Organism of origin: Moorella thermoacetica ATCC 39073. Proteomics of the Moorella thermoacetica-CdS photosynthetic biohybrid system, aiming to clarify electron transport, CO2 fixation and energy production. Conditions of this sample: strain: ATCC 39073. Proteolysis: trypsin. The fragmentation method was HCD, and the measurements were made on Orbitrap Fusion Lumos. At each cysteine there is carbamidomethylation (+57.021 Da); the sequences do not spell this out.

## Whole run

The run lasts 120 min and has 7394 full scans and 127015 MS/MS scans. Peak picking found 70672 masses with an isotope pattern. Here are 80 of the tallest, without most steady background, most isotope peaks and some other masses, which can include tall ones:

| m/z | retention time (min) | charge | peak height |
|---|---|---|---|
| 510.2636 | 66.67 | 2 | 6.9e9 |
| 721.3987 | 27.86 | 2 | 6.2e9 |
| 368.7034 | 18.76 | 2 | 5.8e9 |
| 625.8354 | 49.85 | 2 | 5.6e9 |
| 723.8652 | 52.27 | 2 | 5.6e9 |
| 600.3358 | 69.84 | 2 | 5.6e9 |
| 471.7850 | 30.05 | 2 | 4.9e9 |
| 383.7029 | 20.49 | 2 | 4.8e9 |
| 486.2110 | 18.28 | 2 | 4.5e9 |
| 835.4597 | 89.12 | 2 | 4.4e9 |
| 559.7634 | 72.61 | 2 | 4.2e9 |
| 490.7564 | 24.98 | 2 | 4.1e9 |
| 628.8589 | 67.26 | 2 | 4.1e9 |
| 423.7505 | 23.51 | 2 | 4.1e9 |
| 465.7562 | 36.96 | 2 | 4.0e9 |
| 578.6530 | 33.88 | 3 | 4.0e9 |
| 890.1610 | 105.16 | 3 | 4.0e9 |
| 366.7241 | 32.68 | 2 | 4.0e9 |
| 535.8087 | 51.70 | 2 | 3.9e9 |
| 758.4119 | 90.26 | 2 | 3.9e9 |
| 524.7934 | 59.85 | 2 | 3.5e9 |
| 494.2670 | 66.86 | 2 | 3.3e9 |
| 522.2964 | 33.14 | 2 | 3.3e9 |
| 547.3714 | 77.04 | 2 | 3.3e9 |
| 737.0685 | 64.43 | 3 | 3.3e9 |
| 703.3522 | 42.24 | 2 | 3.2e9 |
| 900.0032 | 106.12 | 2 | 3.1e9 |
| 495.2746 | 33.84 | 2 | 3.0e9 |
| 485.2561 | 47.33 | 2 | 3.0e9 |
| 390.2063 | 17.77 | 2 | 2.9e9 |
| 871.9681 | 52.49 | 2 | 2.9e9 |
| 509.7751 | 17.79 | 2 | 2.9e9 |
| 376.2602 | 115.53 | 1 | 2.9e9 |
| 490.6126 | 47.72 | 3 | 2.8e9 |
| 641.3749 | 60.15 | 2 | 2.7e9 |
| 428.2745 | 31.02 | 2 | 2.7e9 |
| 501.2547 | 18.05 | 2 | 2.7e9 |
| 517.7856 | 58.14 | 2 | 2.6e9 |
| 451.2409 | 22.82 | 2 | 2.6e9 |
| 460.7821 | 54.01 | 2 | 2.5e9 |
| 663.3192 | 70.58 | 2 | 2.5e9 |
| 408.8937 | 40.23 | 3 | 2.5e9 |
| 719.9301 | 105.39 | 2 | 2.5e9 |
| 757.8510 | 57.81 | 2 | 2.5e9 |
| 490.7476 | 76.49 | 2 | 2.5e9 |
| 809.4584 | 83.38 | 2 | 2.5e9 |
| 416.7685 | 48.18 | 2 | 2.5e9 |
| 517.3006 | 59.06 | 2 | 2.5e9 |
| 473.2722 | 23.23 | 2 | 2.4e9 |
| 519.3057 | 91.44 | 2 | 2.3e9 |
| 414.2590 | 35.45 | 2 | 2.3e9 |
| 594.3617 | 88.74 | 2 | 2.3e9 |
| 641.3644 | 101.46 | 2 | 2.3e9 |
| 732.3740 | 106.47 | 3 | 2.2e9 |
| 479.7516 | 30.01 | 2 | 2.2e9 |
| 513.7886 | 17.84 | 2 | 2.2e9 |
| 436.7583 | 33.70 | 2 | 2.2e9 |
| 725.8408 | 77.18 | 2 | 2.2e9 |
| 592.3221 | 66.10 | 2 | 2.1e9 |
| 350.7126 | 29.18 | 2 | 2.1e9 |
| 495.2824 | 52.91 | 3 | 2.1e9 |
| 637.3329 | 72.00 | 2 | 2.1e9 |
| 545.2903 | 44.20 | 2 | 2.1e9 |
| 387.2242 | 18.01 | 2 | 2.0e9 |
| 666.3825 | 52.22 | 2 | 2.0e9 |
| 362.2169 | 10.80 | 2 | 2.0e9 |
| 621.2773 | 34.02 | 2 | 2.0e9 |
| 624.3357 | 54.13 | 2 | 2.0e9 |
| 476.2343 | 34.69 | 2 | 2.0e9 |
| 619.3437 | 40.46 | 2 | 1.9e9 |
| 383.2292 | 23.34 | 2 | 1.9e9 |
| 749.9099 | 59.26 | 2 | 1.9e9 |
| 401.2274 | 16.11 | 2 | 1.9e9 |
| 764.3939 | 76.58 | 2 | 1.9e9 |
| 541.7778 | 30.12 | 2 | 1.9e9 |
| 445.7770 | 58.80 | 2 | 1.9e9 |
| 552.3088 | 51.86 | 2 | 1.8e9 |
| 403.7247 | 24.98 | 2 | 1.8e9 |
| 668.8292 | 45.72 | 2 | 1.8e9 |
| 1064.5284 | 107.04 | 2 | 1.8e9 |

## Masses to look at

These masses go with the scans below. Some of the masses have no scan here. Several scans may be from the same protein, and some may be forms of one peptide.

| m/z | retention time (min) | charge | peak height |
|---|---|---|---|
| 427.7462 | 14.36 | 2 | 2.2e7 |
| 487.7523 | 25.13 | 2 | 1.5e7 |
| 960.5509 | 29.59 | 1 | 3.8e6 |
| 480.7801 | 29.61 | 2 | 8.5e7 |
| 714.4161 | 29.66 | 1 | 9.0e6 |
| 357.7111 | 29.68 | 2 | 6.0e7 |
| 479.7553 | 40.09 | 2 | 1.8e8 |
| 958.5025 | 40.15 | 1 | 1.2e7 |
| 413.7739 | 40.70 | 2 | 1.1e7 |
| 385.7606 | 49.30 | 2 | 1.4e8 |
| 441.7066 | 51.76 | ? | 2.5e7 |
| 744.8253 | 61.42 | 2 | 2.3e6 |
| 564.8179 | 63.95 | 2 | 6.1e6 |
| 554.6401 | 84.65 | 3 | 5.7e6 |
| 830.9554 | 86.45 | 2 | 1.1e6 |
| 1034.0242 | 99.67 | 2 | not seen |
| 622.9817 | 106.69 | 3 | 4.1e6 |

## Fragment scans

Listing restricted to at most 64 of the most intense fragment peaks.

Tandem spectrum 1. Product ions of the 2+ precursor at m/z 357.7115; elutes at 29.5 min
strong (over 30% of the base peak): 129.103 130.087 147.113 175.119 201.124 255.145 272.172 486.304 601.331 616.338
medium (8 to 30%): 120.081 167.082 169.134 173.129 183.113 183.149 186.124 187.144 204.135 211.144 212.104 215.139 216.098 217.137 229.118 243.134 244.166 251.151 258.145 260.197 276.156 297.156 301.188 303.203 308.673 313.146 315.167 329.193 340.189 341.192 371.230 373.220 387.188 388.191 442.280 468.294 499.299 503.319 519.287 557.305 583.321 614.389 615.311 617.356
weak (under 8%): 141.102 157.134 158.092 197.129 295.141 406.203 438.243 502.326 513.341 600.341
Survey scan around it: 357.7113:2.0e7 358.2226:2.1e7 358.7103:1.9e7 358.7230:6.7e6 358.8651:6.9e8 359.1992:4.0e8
Shortlist:
1. PNTVVGK | 99%
Protein: 4Fe-4S ferredoxin, iron-sulfur binding protein (Moth_1194, Q2RJ81)
Labelled peaks:
- 129.10: y1-H2O+
- 130.09: y1-NH3+
- 147.11: y1+
- 186.12: y2-H2O+
- 204.14: y2+
- 212.10: b2+
- 295.14: b3-H2O+
- 303.20: y3+
- 503.32: y5+
- 600.34: y6-NH3+
- 617.36: y6+

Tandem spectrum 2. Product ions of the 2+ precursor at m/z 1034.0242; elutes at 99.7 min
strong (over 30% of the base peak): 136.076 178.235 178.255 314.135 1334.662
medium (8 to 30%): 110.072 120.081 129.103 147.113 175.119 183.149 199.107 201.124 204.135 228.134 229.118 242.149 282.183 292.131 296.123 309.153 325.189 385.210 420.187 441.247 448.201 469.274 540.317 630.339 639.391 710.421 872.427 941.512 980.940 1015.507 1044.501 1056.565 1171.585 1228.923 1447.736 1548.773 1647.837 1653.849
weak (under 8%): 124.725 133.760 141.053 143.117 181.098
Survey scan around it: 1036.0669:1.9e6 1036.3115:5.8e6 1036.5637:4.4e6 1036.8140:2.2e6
Shortlist:
1. AGYQVTIYDALNQPGGMLR | 99%
Protein: 4Fe-4S ferredoxin, iron-sulfur binding protein (Moth_1194, Q2RJ81)
Labelled peaks:
- 136.08: imm Y
- 175.12: y1+
- 292.13: b3+
- 420.19: b4+
- 630.34: y6+
- 872.43: y8+
- 1056.57: y10+
- 1171.59: y11+
- 1334.66: y12+
- 1447.74: y13+
- 1548.77: y14+
- 1647.84: y15+

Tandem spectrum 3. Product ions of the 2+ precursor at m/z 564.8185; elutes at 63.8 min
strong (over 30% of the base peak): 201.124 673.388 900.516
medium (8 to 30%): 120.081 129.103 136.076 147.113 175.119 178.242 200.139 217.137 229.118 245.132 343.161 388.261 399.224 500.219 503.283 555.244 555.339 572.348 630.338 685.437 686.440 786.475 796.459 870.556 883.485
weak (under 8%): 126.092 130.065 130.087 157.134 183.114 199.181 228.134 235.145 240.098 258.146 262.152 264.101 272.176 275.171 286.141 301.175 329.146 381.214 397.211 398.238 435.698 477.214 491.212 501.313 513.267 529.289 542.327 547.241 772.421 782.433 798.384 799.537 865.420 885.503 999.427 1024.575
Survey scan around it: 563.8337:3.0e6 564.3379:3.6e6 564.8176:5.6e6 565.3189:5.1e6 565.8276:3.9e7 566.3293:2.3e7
Shortlist:
1. DINLK(ac)DLQK | 90%
Protein: 4Fe-4S ferredoxin, iron-sulfur binding protein (Moth_1194, Q2RJ81)
Labelled peaks:
- 126.09: imm K(ac)-NH3
- 129.10: y1-H2O+
- 130.09: y1-NH3+
- 147.11: y1+
- 200.14: internal IN-CO
- 201.12: a2+
- 228.13: internal IN
- 229.12: b2+
- 258.15: y2-NH3+
- 275.17: y2+
- 286.14: internal K(ac)D
- 343.16: b3+
- 398.24: internal NLK(ac)
- 399.22: internal LK(ac)D
- 503.28: y4+
- 513.27: internal NLK(ac)D
- 673.39: y5+
- 786.48: y6+
- 883.49: y7-NH3+
- 900.52: y7+

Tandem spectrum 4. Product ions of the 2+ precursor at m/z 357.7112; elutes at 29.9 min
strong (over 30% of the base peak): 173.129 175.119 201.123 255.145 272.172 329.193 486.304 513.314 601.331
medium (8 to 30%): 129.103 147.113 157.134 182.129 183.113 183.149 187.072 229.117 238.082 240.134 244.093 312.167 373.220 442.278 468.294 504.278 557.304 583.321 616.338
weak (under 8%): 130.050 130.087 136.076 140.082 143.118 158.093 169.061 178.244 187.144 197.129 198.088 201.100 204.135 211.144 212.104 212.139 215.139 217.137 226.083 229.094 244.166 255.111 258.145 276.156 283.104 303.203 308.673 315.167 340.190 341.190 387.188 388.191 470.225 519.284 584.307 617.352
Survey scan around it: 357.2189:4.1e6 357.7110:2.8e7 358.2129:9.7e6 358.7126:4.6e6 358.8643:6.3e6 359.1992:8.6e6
Shortlist:
1. PNTVVGK | 50%
Protein: 4Fe-4S ferredoxin, iron-sulfur binding protein (Moth_1194, Q2RJ81), if the peptide is right
Labelled peaks:
- 129.10: y1-H2O+
- 130.09: y1-NH3+
- 147.11: y1+
- 204.14: y2+
- 212.10: b2+
- 303.20: y3+

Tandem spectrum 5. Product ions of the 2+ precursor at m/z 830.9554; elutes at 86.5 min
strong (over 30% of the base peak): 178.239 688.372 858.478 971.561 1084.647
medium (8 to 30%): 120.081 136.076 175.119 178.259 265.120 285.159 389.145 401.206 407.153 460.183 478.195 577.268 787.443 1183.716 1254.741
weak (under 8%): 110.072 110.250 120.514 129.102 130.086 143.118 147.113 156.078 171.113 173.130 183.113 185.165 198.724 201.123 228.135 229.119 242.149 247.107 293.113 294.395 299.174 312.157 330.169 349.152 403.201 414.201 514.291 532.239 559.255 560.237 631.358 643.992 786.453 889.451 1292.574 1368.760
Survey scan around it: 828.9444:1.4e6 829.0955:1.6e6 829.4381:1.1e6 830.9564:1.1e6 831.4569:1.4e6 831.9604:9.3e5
Shortlist:
1. EYNAVIIAVGLQQSR | 99%
Protein: 4Fe-4S ferredoxin, iron-sulfur binding protein (Moth_1194, Q2RJ81)
Labelled peaks:
- 136.08: imm Y
- 143.12: internal AV-CO
- 171.11: internal AV
- 175.12: y1+
- 228.14: internal AVG
- 242.15: internal LQ
- 265.12: a2+
- 293.11: b2+
- 349.15: internal YNA
- 389.15: b3-H2O+
- 407.15: b3+
- 460.18: b4-H2O+
- 478.20: b4+
- 559.26: b5-H2O+
- 560.24: b5-NH3+
- 577.27: b5+
- 631.36: y5+
- 688.37: y6+
- 787.44: y7+
- 858.48: y8+
- 971.56: y9+
- 1084.65: y10+
- 1183.72: y11+
- 1254.74: y12+

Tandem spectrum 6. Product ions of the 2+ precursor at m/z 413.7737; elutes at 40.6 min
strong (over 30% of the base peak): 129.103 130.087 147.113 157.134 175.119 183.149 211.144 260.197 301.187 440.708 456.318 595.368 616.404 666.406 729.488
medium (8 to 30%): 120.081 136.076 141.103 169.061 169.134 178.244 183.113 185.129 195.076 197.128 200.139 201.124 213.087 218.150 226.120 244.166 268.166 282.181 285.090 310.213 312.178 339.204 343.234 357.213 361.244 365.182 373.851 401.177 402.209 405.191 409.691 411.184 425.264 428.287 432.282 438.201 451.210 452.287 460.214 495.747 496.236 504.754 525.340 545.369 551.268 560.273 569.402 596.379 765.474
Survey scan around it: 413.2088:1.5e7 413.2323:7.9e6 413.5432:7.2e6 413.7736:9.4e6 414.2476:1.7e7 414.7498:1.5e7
Shortlist:
1. PIAIATLK | 99%
Protein: 4Fe-4S ferredoxin, iron-sulfur binding protein (Moth_1194, Q2RJ81)
Labelled peaks:
- 129.10: y1-H2O+
- 130.09: y1-NH3+
- 147.11: y1+
- 183.15: a2+
- 211.14: b2+
- 260.20: y2+
- 282.18: b3+
- 343.23: y3-H2O+
- 357.21: internal AIAT
- 361.24: y3+
- 432.28: y4+
- 545.37: y5+
- 616.40: y6+
- 729.49: y7+

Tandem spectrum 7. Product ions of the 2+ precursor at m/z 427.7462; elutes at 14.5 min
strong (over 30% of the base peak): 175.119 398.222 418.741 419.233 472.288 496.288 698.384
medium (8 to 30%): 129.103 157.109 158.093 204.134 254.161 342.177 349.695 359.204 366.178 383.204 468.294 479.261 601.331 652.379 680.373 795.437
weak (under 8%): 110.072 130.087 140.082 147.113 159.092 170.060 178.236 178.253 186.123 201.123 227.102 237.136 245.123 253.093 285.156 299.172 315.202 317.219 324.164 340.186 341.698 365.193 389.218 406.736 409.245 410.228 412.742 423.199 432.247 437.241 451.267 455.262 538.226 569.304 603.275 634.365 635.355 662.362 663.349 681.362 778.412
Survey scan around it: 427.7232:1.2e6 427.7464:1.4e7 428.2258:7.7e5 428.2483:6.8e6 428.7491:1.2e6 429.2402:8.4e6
Shortlist:
1. RPELPSR | 99%
Protein: 4Fe-4S ferredoxin, iron-sulfur binding protein (Moth_1194, Q2RJ81)
Labelled peaks:
- 157.11: y1-H2O+
- 158.09: y1-NH3+
- 175.12: y1+
- 227.10: internal PE
- 237.14: b2-NH3+
- 245.12: y2-NH3+
- 254.16: b2+
- 340.19: internal PEL
- 342.18: y3-NH3+
- 349.70: y6++
- 359.20: y3+
- 365.19: b3-H2O+
- 366.18: b3-NH3+
- 383.20: b3+
- 418.74: precursor-H2O++
- 419.23: precursor-NH3++
- 437.24: internal PELP
- 455.26: y4-NH3+
- 468.29: a4+
- 472.29: y4+
- 479.26: b4-NH3+
- 496.29: b4+
- 601.33: y5+
- 652.38: a6+
- 662.36: b6-H2O+
- 663.35: b6-NH3+
- 680.37: b6+
- 681.36: y6-NH3+
- 698.38: y6+
Probable co-eluting peptide: GDLHDIGK, 2+, precursor 427.72. Ions: y1+ 147.11, y2+ 204.13, y3+ 317.22, b4+ 423.20, y4+ 432.25, b5+ 538.23, y5+ 569.30

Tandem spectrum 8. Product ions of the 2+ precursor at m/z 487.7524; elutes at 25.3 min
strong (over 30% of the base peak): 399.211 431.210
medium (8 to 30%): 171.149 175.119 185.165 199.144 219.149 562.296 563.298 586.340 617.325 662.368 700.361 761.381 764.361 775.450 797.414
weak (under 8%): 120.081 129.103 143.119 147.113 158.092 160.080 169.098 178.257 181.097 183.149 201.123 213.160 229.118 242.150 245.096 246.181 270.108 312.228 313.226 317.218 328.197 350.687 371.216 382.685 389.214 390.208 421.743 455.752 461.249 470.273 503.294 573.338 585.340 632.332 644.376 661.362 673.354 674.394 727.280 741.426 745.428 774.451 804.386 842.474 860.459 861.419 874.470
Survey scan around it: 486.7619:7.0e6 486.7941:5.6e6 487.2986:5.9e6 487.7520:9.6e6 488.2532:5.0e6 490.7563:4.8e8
Shortlist:
1. LPM(ox)EVVDR | 99%
Protein: 4Fe-4S ferredoxin, iron-sulfur binding protein (Moth_1194, Q2RJ81)
Labelled peaks:
- 158.09: y1-NH3+
- 175.12: y1+
- 183.15: a2+
- 350.69: y6-CH4SO++
- 382.69: y6++
- 389.21: y3+
- 399.21: y7-CH4SO++
- 431.21: y7++
- 455.75: precursor-CH4SO++
- 470.27: y4-H2O+
- 617.33: y5+
- 700.36: y6-CH4SO+
- 764.36: y6+
- 797.41: y7-CH4SO+
- 861.42: y7+
Probable co-eluting peptide: VVLVTAGGTR, 2+, precursor 486.80. Ions: b2+ 199.14, b3+ 312.23, y4+ 390.21, y5+ 461.25, y6+ 562.30, y7+ 661.36, y8+ 774.45

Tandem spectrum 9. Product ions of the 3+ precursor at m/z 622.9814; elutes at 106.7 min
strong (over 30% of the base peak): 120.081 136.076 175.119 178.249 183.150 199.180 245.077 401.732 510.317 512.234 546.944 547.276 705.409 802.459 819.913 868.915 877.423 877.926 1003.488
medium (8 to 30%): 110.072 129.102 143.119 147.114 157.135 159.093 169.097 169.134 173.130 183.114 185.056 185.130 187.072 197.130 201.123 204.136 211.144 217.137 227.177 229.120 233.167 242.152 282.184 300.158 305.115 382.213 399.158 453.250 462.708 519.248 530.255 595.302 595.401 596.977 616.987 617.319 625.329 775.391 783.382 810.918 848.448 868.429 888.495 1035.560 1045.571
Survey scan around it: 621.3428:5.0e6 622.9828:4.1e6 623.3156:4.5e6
Shortlist:
1. LDGSELEGILPGVNFLR + a calcium ion in place of two protons (+37.947 Da) (site open) | 40%
Protein: 4Fe-4S ferredoxin, iron-sulfur binding protein (Moth_1194, Q2RJ81), if the peptide is right
Labelled peaks:
- 120.08: imm F
- 175.12: y1+
- 201.12: a2+
- 229.12: b2+
- 300.16: internal LEG
- 401.73: y7++
- 546.94: y15+++
- 547.28: y15+++ isotope
- 616.99: precursor-H2O+++
- 617.32: precursor-H2O+++ isotope
- 705.41: y6+
- 802.46: y7+
- 810.92: y15-H2O++
- 819.91: y15++
- 868.43: y16-H2O++
- 868.92: y16-NH3++
- 877.42: y16++
- 877.93: y16++ isotope

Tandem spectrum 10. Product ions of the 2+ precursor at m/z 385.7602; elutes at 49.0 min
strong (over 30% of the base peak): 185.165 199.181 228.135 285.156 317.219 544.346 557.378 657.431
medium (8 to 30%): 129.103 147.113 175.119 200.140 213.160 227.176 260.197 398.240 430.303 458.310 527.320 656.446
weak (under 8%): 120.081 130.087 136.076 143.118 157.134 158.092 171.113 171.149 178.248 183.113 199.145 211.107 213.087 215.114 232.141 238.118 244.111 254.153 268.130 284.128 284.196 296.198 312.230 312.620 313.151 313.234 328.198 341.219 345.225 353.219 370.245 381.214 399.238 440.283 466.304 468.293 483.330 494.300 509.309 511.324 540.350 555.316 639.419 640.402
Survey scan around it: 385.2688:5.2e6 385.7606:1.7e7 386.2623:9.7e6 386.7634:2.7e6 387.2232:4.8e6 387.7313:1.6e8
Shortlist:
1. ILNLGIK | 98%
Protein: 4Fe-4S ferredoxin, iron-sulfur binding protein (Moth_1194, Q2RJ81)
Labelled peaks:
- 129.10: y1-H2O+
- 130.09: y1-NH3+
- 143.12: internal LG-CO
- 147.11: y1+
- 171.11: internal LG
- 199.18: a2+
- 200.14: internal LN-CO
- 227.18: b2+
- 228.14: internal LN
- 260.20: y2+
- 284.20: internal LGI
- 285.16: internal NLG
- 317.22: y3+
- 341.22: b3+
- 398.24: internal LNLG
- 430.30: y4+
- 483.33: a5+
- 494.30: b5-NH3+
- 511.32: b5+
- 527.32: y5-NH3+
- 544.35: y5+
- 640.40: y6-NH3+
- 657.43: y6+

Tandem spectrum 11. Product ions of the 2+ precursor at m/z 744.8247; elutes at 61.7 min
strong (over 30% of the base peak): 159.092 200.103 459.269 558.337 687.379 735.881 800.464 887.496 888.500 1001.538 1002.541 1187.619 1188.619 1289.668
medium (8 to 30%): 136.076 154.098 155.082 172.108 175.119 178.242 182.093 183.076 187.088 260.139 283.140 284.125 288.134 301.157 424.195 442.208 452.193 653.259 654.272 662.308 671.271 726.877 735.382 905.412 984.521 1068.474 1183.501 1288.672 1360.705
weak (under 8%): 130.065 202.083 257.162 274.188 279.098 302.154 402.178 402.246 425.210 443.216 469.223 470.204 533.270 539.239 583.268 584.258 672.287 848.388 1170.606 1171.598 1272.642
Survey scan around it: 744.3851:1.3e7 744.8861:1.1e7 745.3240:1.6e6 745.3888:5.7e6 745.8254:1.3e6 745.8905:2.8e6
Shortlist:
1. AAYDYGWEAEASR | 90%
Protein: 4Fe-4S ferredoxin, iron-sulfur binding protein (Moth_1194, Q2RJ81)
Labelled peaks:
- 136.08: imm Y
- 159.09: imm W
- 175.12: y1+
- 288.13: b3-H2O+
- 533.27: y5+
- 662.31: y6+
- 848.39: y7+
- 905.41: y8+
- 1068.47: y9+
- 1183.50: y10+
Probable co-eluting peptide: QATWNSLEVGQVR, 2+, precursor 744.39. Ions: b2+ 200.10, y2+ 274.19, y3+ 402.25, y4+ 459.27, y5+ 558.34, y6+ 687.38, y7+ 800.46, y8+ 887.50, y9+ 1001.54, y10+ 1187.62, y11+ 1288.67

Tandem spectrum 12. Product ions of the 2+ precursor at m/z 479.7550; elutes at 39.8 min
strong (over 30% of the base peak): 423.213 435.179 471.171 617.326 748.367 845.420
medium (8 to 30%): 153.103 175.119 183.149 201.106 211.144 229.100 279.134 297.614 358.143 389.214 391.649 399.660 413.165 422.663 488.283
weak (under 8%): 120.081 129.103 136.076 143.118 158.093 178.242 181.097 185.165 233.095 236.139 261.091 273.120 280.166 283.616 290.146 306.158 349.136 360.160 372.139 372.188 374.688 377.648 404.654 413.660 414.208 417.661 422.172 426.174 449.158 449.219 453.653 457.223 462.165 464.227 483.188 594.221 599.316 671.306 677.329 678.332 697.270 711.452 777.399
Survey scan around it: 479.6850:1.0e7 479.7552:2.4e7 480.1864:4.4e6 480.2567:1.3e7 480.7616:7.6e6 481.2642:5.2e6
Relative to scan 8, the neutral mass is about 15.99 Da lighter. Recurring here: that scan's y1+, y3+ and y5+. Moved by the same mass, divided by the ion's charge: scan 8's y6+ to 748.37, y6++ to 374.69, y7+ to 845.42, y7++ to 423.21.
Shortlist:
1. LPMEVVDR | 99%
Protein: 4Fe-4S ferredoxin, iron-sulfur binding protein (Moth_1194, Q2RJ81)
Labelled peaks:
- 158.09: y1-NH3+
- 175.12: y1+
- 183.15: a2+
- 201.11: internal PM-CO
- 211.14: b2+
- 229.10: internal PM
- 233.10: internal ME-CO
- 261.09: internal ME
- 273.12: y2-NH3+
- 290.15: y2+
- 358.14: internal PME
- 360.16: internal MEV
- 372.19: y3-NH3+
- 374.69: y6++
- 389.21: y3+
- 414.21: y7-H2O++
- 423.21: y7++
- 488.28: y4+
- 599.32: y5-H2O+
- 617.33: y5+
- 671.31: internal PMEVVD
- 748.37: y6+
- 845.42: y7+

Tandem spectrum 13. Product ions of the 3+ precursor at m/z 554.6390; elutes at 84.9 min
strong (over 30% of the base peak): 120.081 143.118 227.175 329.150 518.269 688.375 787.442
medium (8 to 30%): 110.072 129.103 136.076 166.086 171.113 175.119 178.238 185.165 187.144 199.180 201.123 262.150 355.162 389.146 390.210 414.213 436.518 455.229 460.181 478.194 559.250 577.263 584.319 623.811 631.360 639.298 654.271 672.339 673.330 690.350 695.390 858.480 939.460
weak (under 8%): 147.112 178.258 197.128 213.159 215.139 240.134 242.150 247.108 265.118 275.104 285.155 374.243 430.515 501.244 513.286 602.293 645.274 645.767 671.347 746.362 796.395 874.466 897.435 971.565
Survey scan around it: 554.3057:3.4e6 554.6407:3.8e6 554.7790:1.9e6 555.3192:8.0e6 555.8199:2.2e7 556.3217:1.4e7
Shortlist:
1. EYNAVIIAVGLQQSR via the M+1 peak | 99%
Protein: 4Fe-4S ferredoxin, iron-sulfur binding protein (Moth_1194, Q2RJ81)
Labelled peaks:
- 136.08: imm Y
- 143.12: internal AV-CO
- 171.11: internal AV
- 175.12: y1+
- 185.17: internal VI-CO
- 199.18: internal II-CO
- 213.16: internal VI
- 227.18: internal II
- 242.15: internal LQ
- 262.15: y2+
- 265.12: a2+
- 275.10: b2-H2O+
- 285.16: internal NAV
- 389.15: b3-H2O+
- 390.21: y3+
- 460.18: b4-H2O+
- 478.19: b4+
- 501.24: y4-NH3+
- 518.27: y4+
- 559.25: b5-H2O+
- 577.26: b5+
- 671.35: y6-NH3+
- 672.34: b6-H2O+
- 688.38: y6+
- 690.35: b6+
- 787.44: y7+
- 858.48: y8+
- 874.47: b8+
- 971.57: y9+

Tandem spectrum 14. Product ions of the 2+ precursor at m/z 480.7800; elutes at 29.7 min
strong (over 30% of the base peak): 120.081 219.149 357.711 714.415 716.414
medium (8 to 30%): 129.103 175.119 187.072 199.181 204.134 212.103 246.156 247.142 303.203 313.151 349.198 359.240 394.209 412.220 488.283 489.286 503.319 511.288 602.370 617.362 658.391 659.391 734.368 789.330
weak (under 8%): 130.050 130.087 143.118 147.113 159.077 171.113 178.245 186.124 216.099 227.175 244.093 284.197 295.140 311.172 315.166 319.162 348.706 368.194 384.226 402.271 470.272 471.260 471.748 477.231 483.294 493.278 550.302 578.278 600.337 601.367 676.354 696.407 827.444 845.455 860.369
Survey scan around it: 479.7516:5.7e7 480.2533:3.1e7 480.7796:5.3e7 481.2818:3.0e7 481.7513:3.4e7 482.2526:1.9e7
Compared with scan 1, this peptide measures about 246.14 Da heavier. The peaks in common include scan 1's y1+, y2+, y3+, y5+ and y6+.
Shortlist:
1. FVPNTVVGK | 99%
Protein: 4Fe-4S ferredoxin, iron-sulfur binding protein (Moth_1194, Q2RJ81)
Labelled peaks:
- 120.08: imm F
- 129.10: y1-H2O+
- 130.09: y1-NH3+
- 147.11: y1+
- 186.12: y2-H2O+
- 204.13: y2+
- 212.10: internal PN
- 216.10: internal NT
- 219.15: a2+
- 247.14: b2+
- 295.14: internal PNT-H2O
- 303.20: y3+
- 311.17: internal VPN
- 313.15: internal PNT
- 315.17: internal NTV
- 348.71: y7-H2O++
- 349.20: y7-NH3++
- 357.71: y7++
- 402.27: y4+
- 412.22: internal VPNT
- 503.32: y5+
- 511.29: internal PNTVV
- 600.34: y6-NH3+
- 617.36: y6+
- 696.41: y7-H2O+
- 714.42: y7+
Probable co-eluting peptide: GGEGGLELAR, 2+, precursor 479.75. Ions: y1+ 175.12, b3+ 244.09, y2+ 246.16, y3+ 359.24, y4+ 488.28, y5+ 601.37, y6+ 658.39

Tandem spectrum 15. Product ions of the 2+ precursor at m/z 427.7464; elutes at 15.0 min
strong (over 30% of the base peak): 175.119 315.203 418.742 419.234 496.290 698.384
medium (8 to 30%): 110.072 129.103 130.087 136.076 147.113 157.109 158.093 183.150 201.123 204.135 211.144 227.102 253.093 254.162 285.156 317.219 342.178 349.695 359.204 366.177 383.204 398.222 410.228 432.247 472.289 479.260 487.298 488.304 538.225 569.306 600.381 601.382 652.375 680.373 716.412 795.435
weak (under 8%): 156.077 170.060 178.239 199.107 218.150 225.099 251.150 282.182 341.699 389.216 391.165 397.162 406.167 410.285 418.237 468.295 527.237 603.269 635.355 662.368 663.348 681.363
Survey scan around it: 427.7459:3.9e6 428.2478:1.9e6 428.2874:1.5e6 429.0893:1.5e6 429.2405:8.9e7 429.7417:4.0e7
Same precursor as scan 7 and at about the same time. Recurring here: scan 7's b3+, b4+, b6+, y1+, y3+, y4+, y6+ and y6++.
Shortlist:
1. RPELPSR | 99%
Protein: 4Fe-4S ferredoxin, iron-sulfur binding protein (Moth_1194, Q2RJ81)
Labelled peaks:
- 157.11: y1-H2O+
- 158.09: y1-NH3+
- 175.12: y1+
- 183.15: internal LP-CO
- 199.11: internal PE-CO
- 211.14: internal LP
- 227.10: internal PE
- 254.16: b2+
- 342.18: y3-NH3+
- 349.70: y6++
- 359.20: y3+
- 366.18: b3-NH3+
- 383.20: b3+
- 418.74: precursor-H2O++
- 419.23: precursor-NH3++
- 468.30: a4+
- 472.29: y4+
- 479.26: b4-NH3+
- 496.29: b4+
- 652.38: a6+
- 662.37: b6-H2O+
- 663.35: b6-NH3+
- 680.37: b6+
- 681.36: y6-NH3+
- 698.38: y6+
Probable co-eluting peptide: GDLHDIGK, 2+, precursor 427.72. Ions: y1+ 147.11, y2+ 204.14, y3+ 317.22, y4+ 432.25, b5+ 538.23, y5+ 569.31

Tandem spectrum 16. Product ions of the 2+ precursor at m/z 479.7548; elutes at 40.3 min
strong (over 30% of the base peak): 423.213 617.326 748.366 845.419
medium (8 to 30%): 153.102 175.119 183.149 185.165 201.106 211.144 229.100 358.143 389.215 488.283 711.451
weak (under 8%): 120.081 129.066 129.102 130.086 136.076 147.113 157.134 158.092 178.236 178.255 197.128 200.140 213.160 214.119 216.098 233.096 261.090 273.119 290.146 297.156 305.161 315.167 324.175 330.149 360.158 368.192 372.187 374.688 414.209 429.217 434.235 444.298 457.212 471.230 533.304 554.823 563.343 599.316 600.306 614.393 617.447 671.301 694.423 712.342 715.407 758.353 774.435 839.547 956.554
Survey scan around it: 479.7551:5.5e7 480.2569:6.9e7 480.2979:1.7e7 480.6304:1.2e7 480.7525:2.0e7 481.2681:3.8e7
Same precursor as scan 12 and at about the same time. Shared peaks include that scan's y2+, y3+, y4+, y5+, y6+, y6++, y7+ and y7++.
Shortlist:
1. LPMEVVDR | 99%
Protein: 4Fe-4S ferredoxin, iron-sulfur binding protein (Moth_1194, Q2RJ81)
Labelled peaks:
- 158.09: y1-NH3+
- 175.12: y1+
- 183.15: a2+
- 201.11: internal PM-CO
- 211.14: b2+
- 229.10: internal PM
- 233.10: internal ME-CO
- 261.09: internal ME
- 273.12: y2-NH3+
- 290.15: y2+
- 324.18: b3-H2O+
- 358.14: internal PME
- 360.16: internal MEV
- 372.19: y3-NH3+
- 374.69: y6++
- 389.22: y3+
- 414.21: y7-H2O++
- 423.21: y7++
- 457.21: internal PMEV
- 471.23: b4+
- 488.28: y4+
- 599.32: y5-H2O+
- 617.33: y5+
- 748.37: y6+
- 845.42: y7+
Probable co-eluting peptide: AGIIKPGGIVVTASR, 3+, precursor 480.30. Ions: b2+ 129.07, y4+ 434.24, y5+ 533.30, b8+ 694.42, y10+ 956.55

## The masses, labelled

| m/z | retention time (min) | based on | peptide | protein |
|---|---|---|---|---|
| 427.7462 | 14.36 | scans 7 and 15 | RPELPSR | 4Fe-4S ferredoxin, iron-sulfur binding protein (Q2RJ81) |
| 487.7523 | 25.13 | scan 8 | LPM(ox)EVVDR | 4Fe-4S ferredoxin, iron-sulfur binding protein (Q2RJ81) |
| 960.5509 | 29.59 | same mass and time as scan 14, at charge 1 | FVPNTVVGK | 4Fe-4S ferredoxin, iron-sulfur binding protein (Q2RJ81) |
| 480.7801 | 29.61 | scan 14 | FVPNTVVGK | 4Fe-4S ferredoxin, iron-sulfur binding protein (Q2RJ81) |
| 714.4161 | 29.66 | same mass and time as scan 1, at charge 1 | PNTVVGK | 4Fe-4S ferredoxin, iron-sulfur binding protein (Q2RJ81) |
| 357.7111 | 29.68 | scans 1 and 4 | PNTVVGK | 4Fe-4S ferredoxin, iron-sulfur binding protein (Q2RJ81) |
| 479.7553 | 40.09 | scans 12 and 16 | LPMEVVDR | 4Fe-4S ferredoxin, iron-sulfur binding protein (Q2RJ81) |
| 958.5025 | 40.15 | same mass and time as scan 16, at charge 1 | LPMEVVDR | 4Fe-4S ferredoxin, iron-sulfur binding protein (Q2RJ81) |
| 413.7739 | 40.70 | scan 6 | PIAIATLK | 4Fe-4S ferredoxin, iron-sulfur binding protein (Q2RJ81) |
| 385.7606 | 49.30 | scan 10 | ILNLGIK | 4Fe-4S ferredoxin, iron-sulfur binding protein (Q2RJ81) |
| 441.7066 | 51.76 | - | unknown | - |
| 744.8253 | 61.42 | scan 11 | AAYDYGWEAEASR | 4Fe-4S ferredoxin, iron-sulfur binding protein (Q2RJ81) |
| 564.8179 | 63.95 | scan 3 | DINLK(ac)DLQK | 4Fe-4S ferredoxin, iron-sulfur binding protein (Q2RJ81) |
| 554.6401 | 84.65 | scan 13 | EYNAVIIAVGLQQSR via the M+1 peak | 4Fe-4S ferredoxin, iron-sulfur binding protein (Q2RJ81) |
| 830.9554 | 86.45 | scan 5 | EYNAVIIAVGLQQSR | 4Fe-4S ferredoxin, iron-sulfur binding protein (Q2RJ81) |
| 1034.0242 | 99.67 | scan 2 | AGYQVTIYDALNQPGGMLR | 4Fe-4S ferredoxin, iron-sulfur binding protein (Q2RJ81) |
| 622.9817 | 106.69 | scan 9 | LDGSELEGILPGVNFLR with a calcium ion in place of two protons (+37.947 Da) (unlocalised) (only a guess) | 4Fe-4S ferredoxin, iron-sulfur binding protein (Q2RJ81), if the peptide is right |

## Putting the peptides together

- Scans 1, 2, 3, 5, 6, 7, 8, 10, 11, 12, 13, 14, 15 and 16: 10 peptides of 4Fe-4S ferredoxin, iron-sulfur binding protein (Moth_1194, Q2RJ81). These scans cover residues 223-230, 232-244, 249-255, 278-296, 304-311 and 316-355 of its 1487 residues. Scans 4 and 9 may belong here too.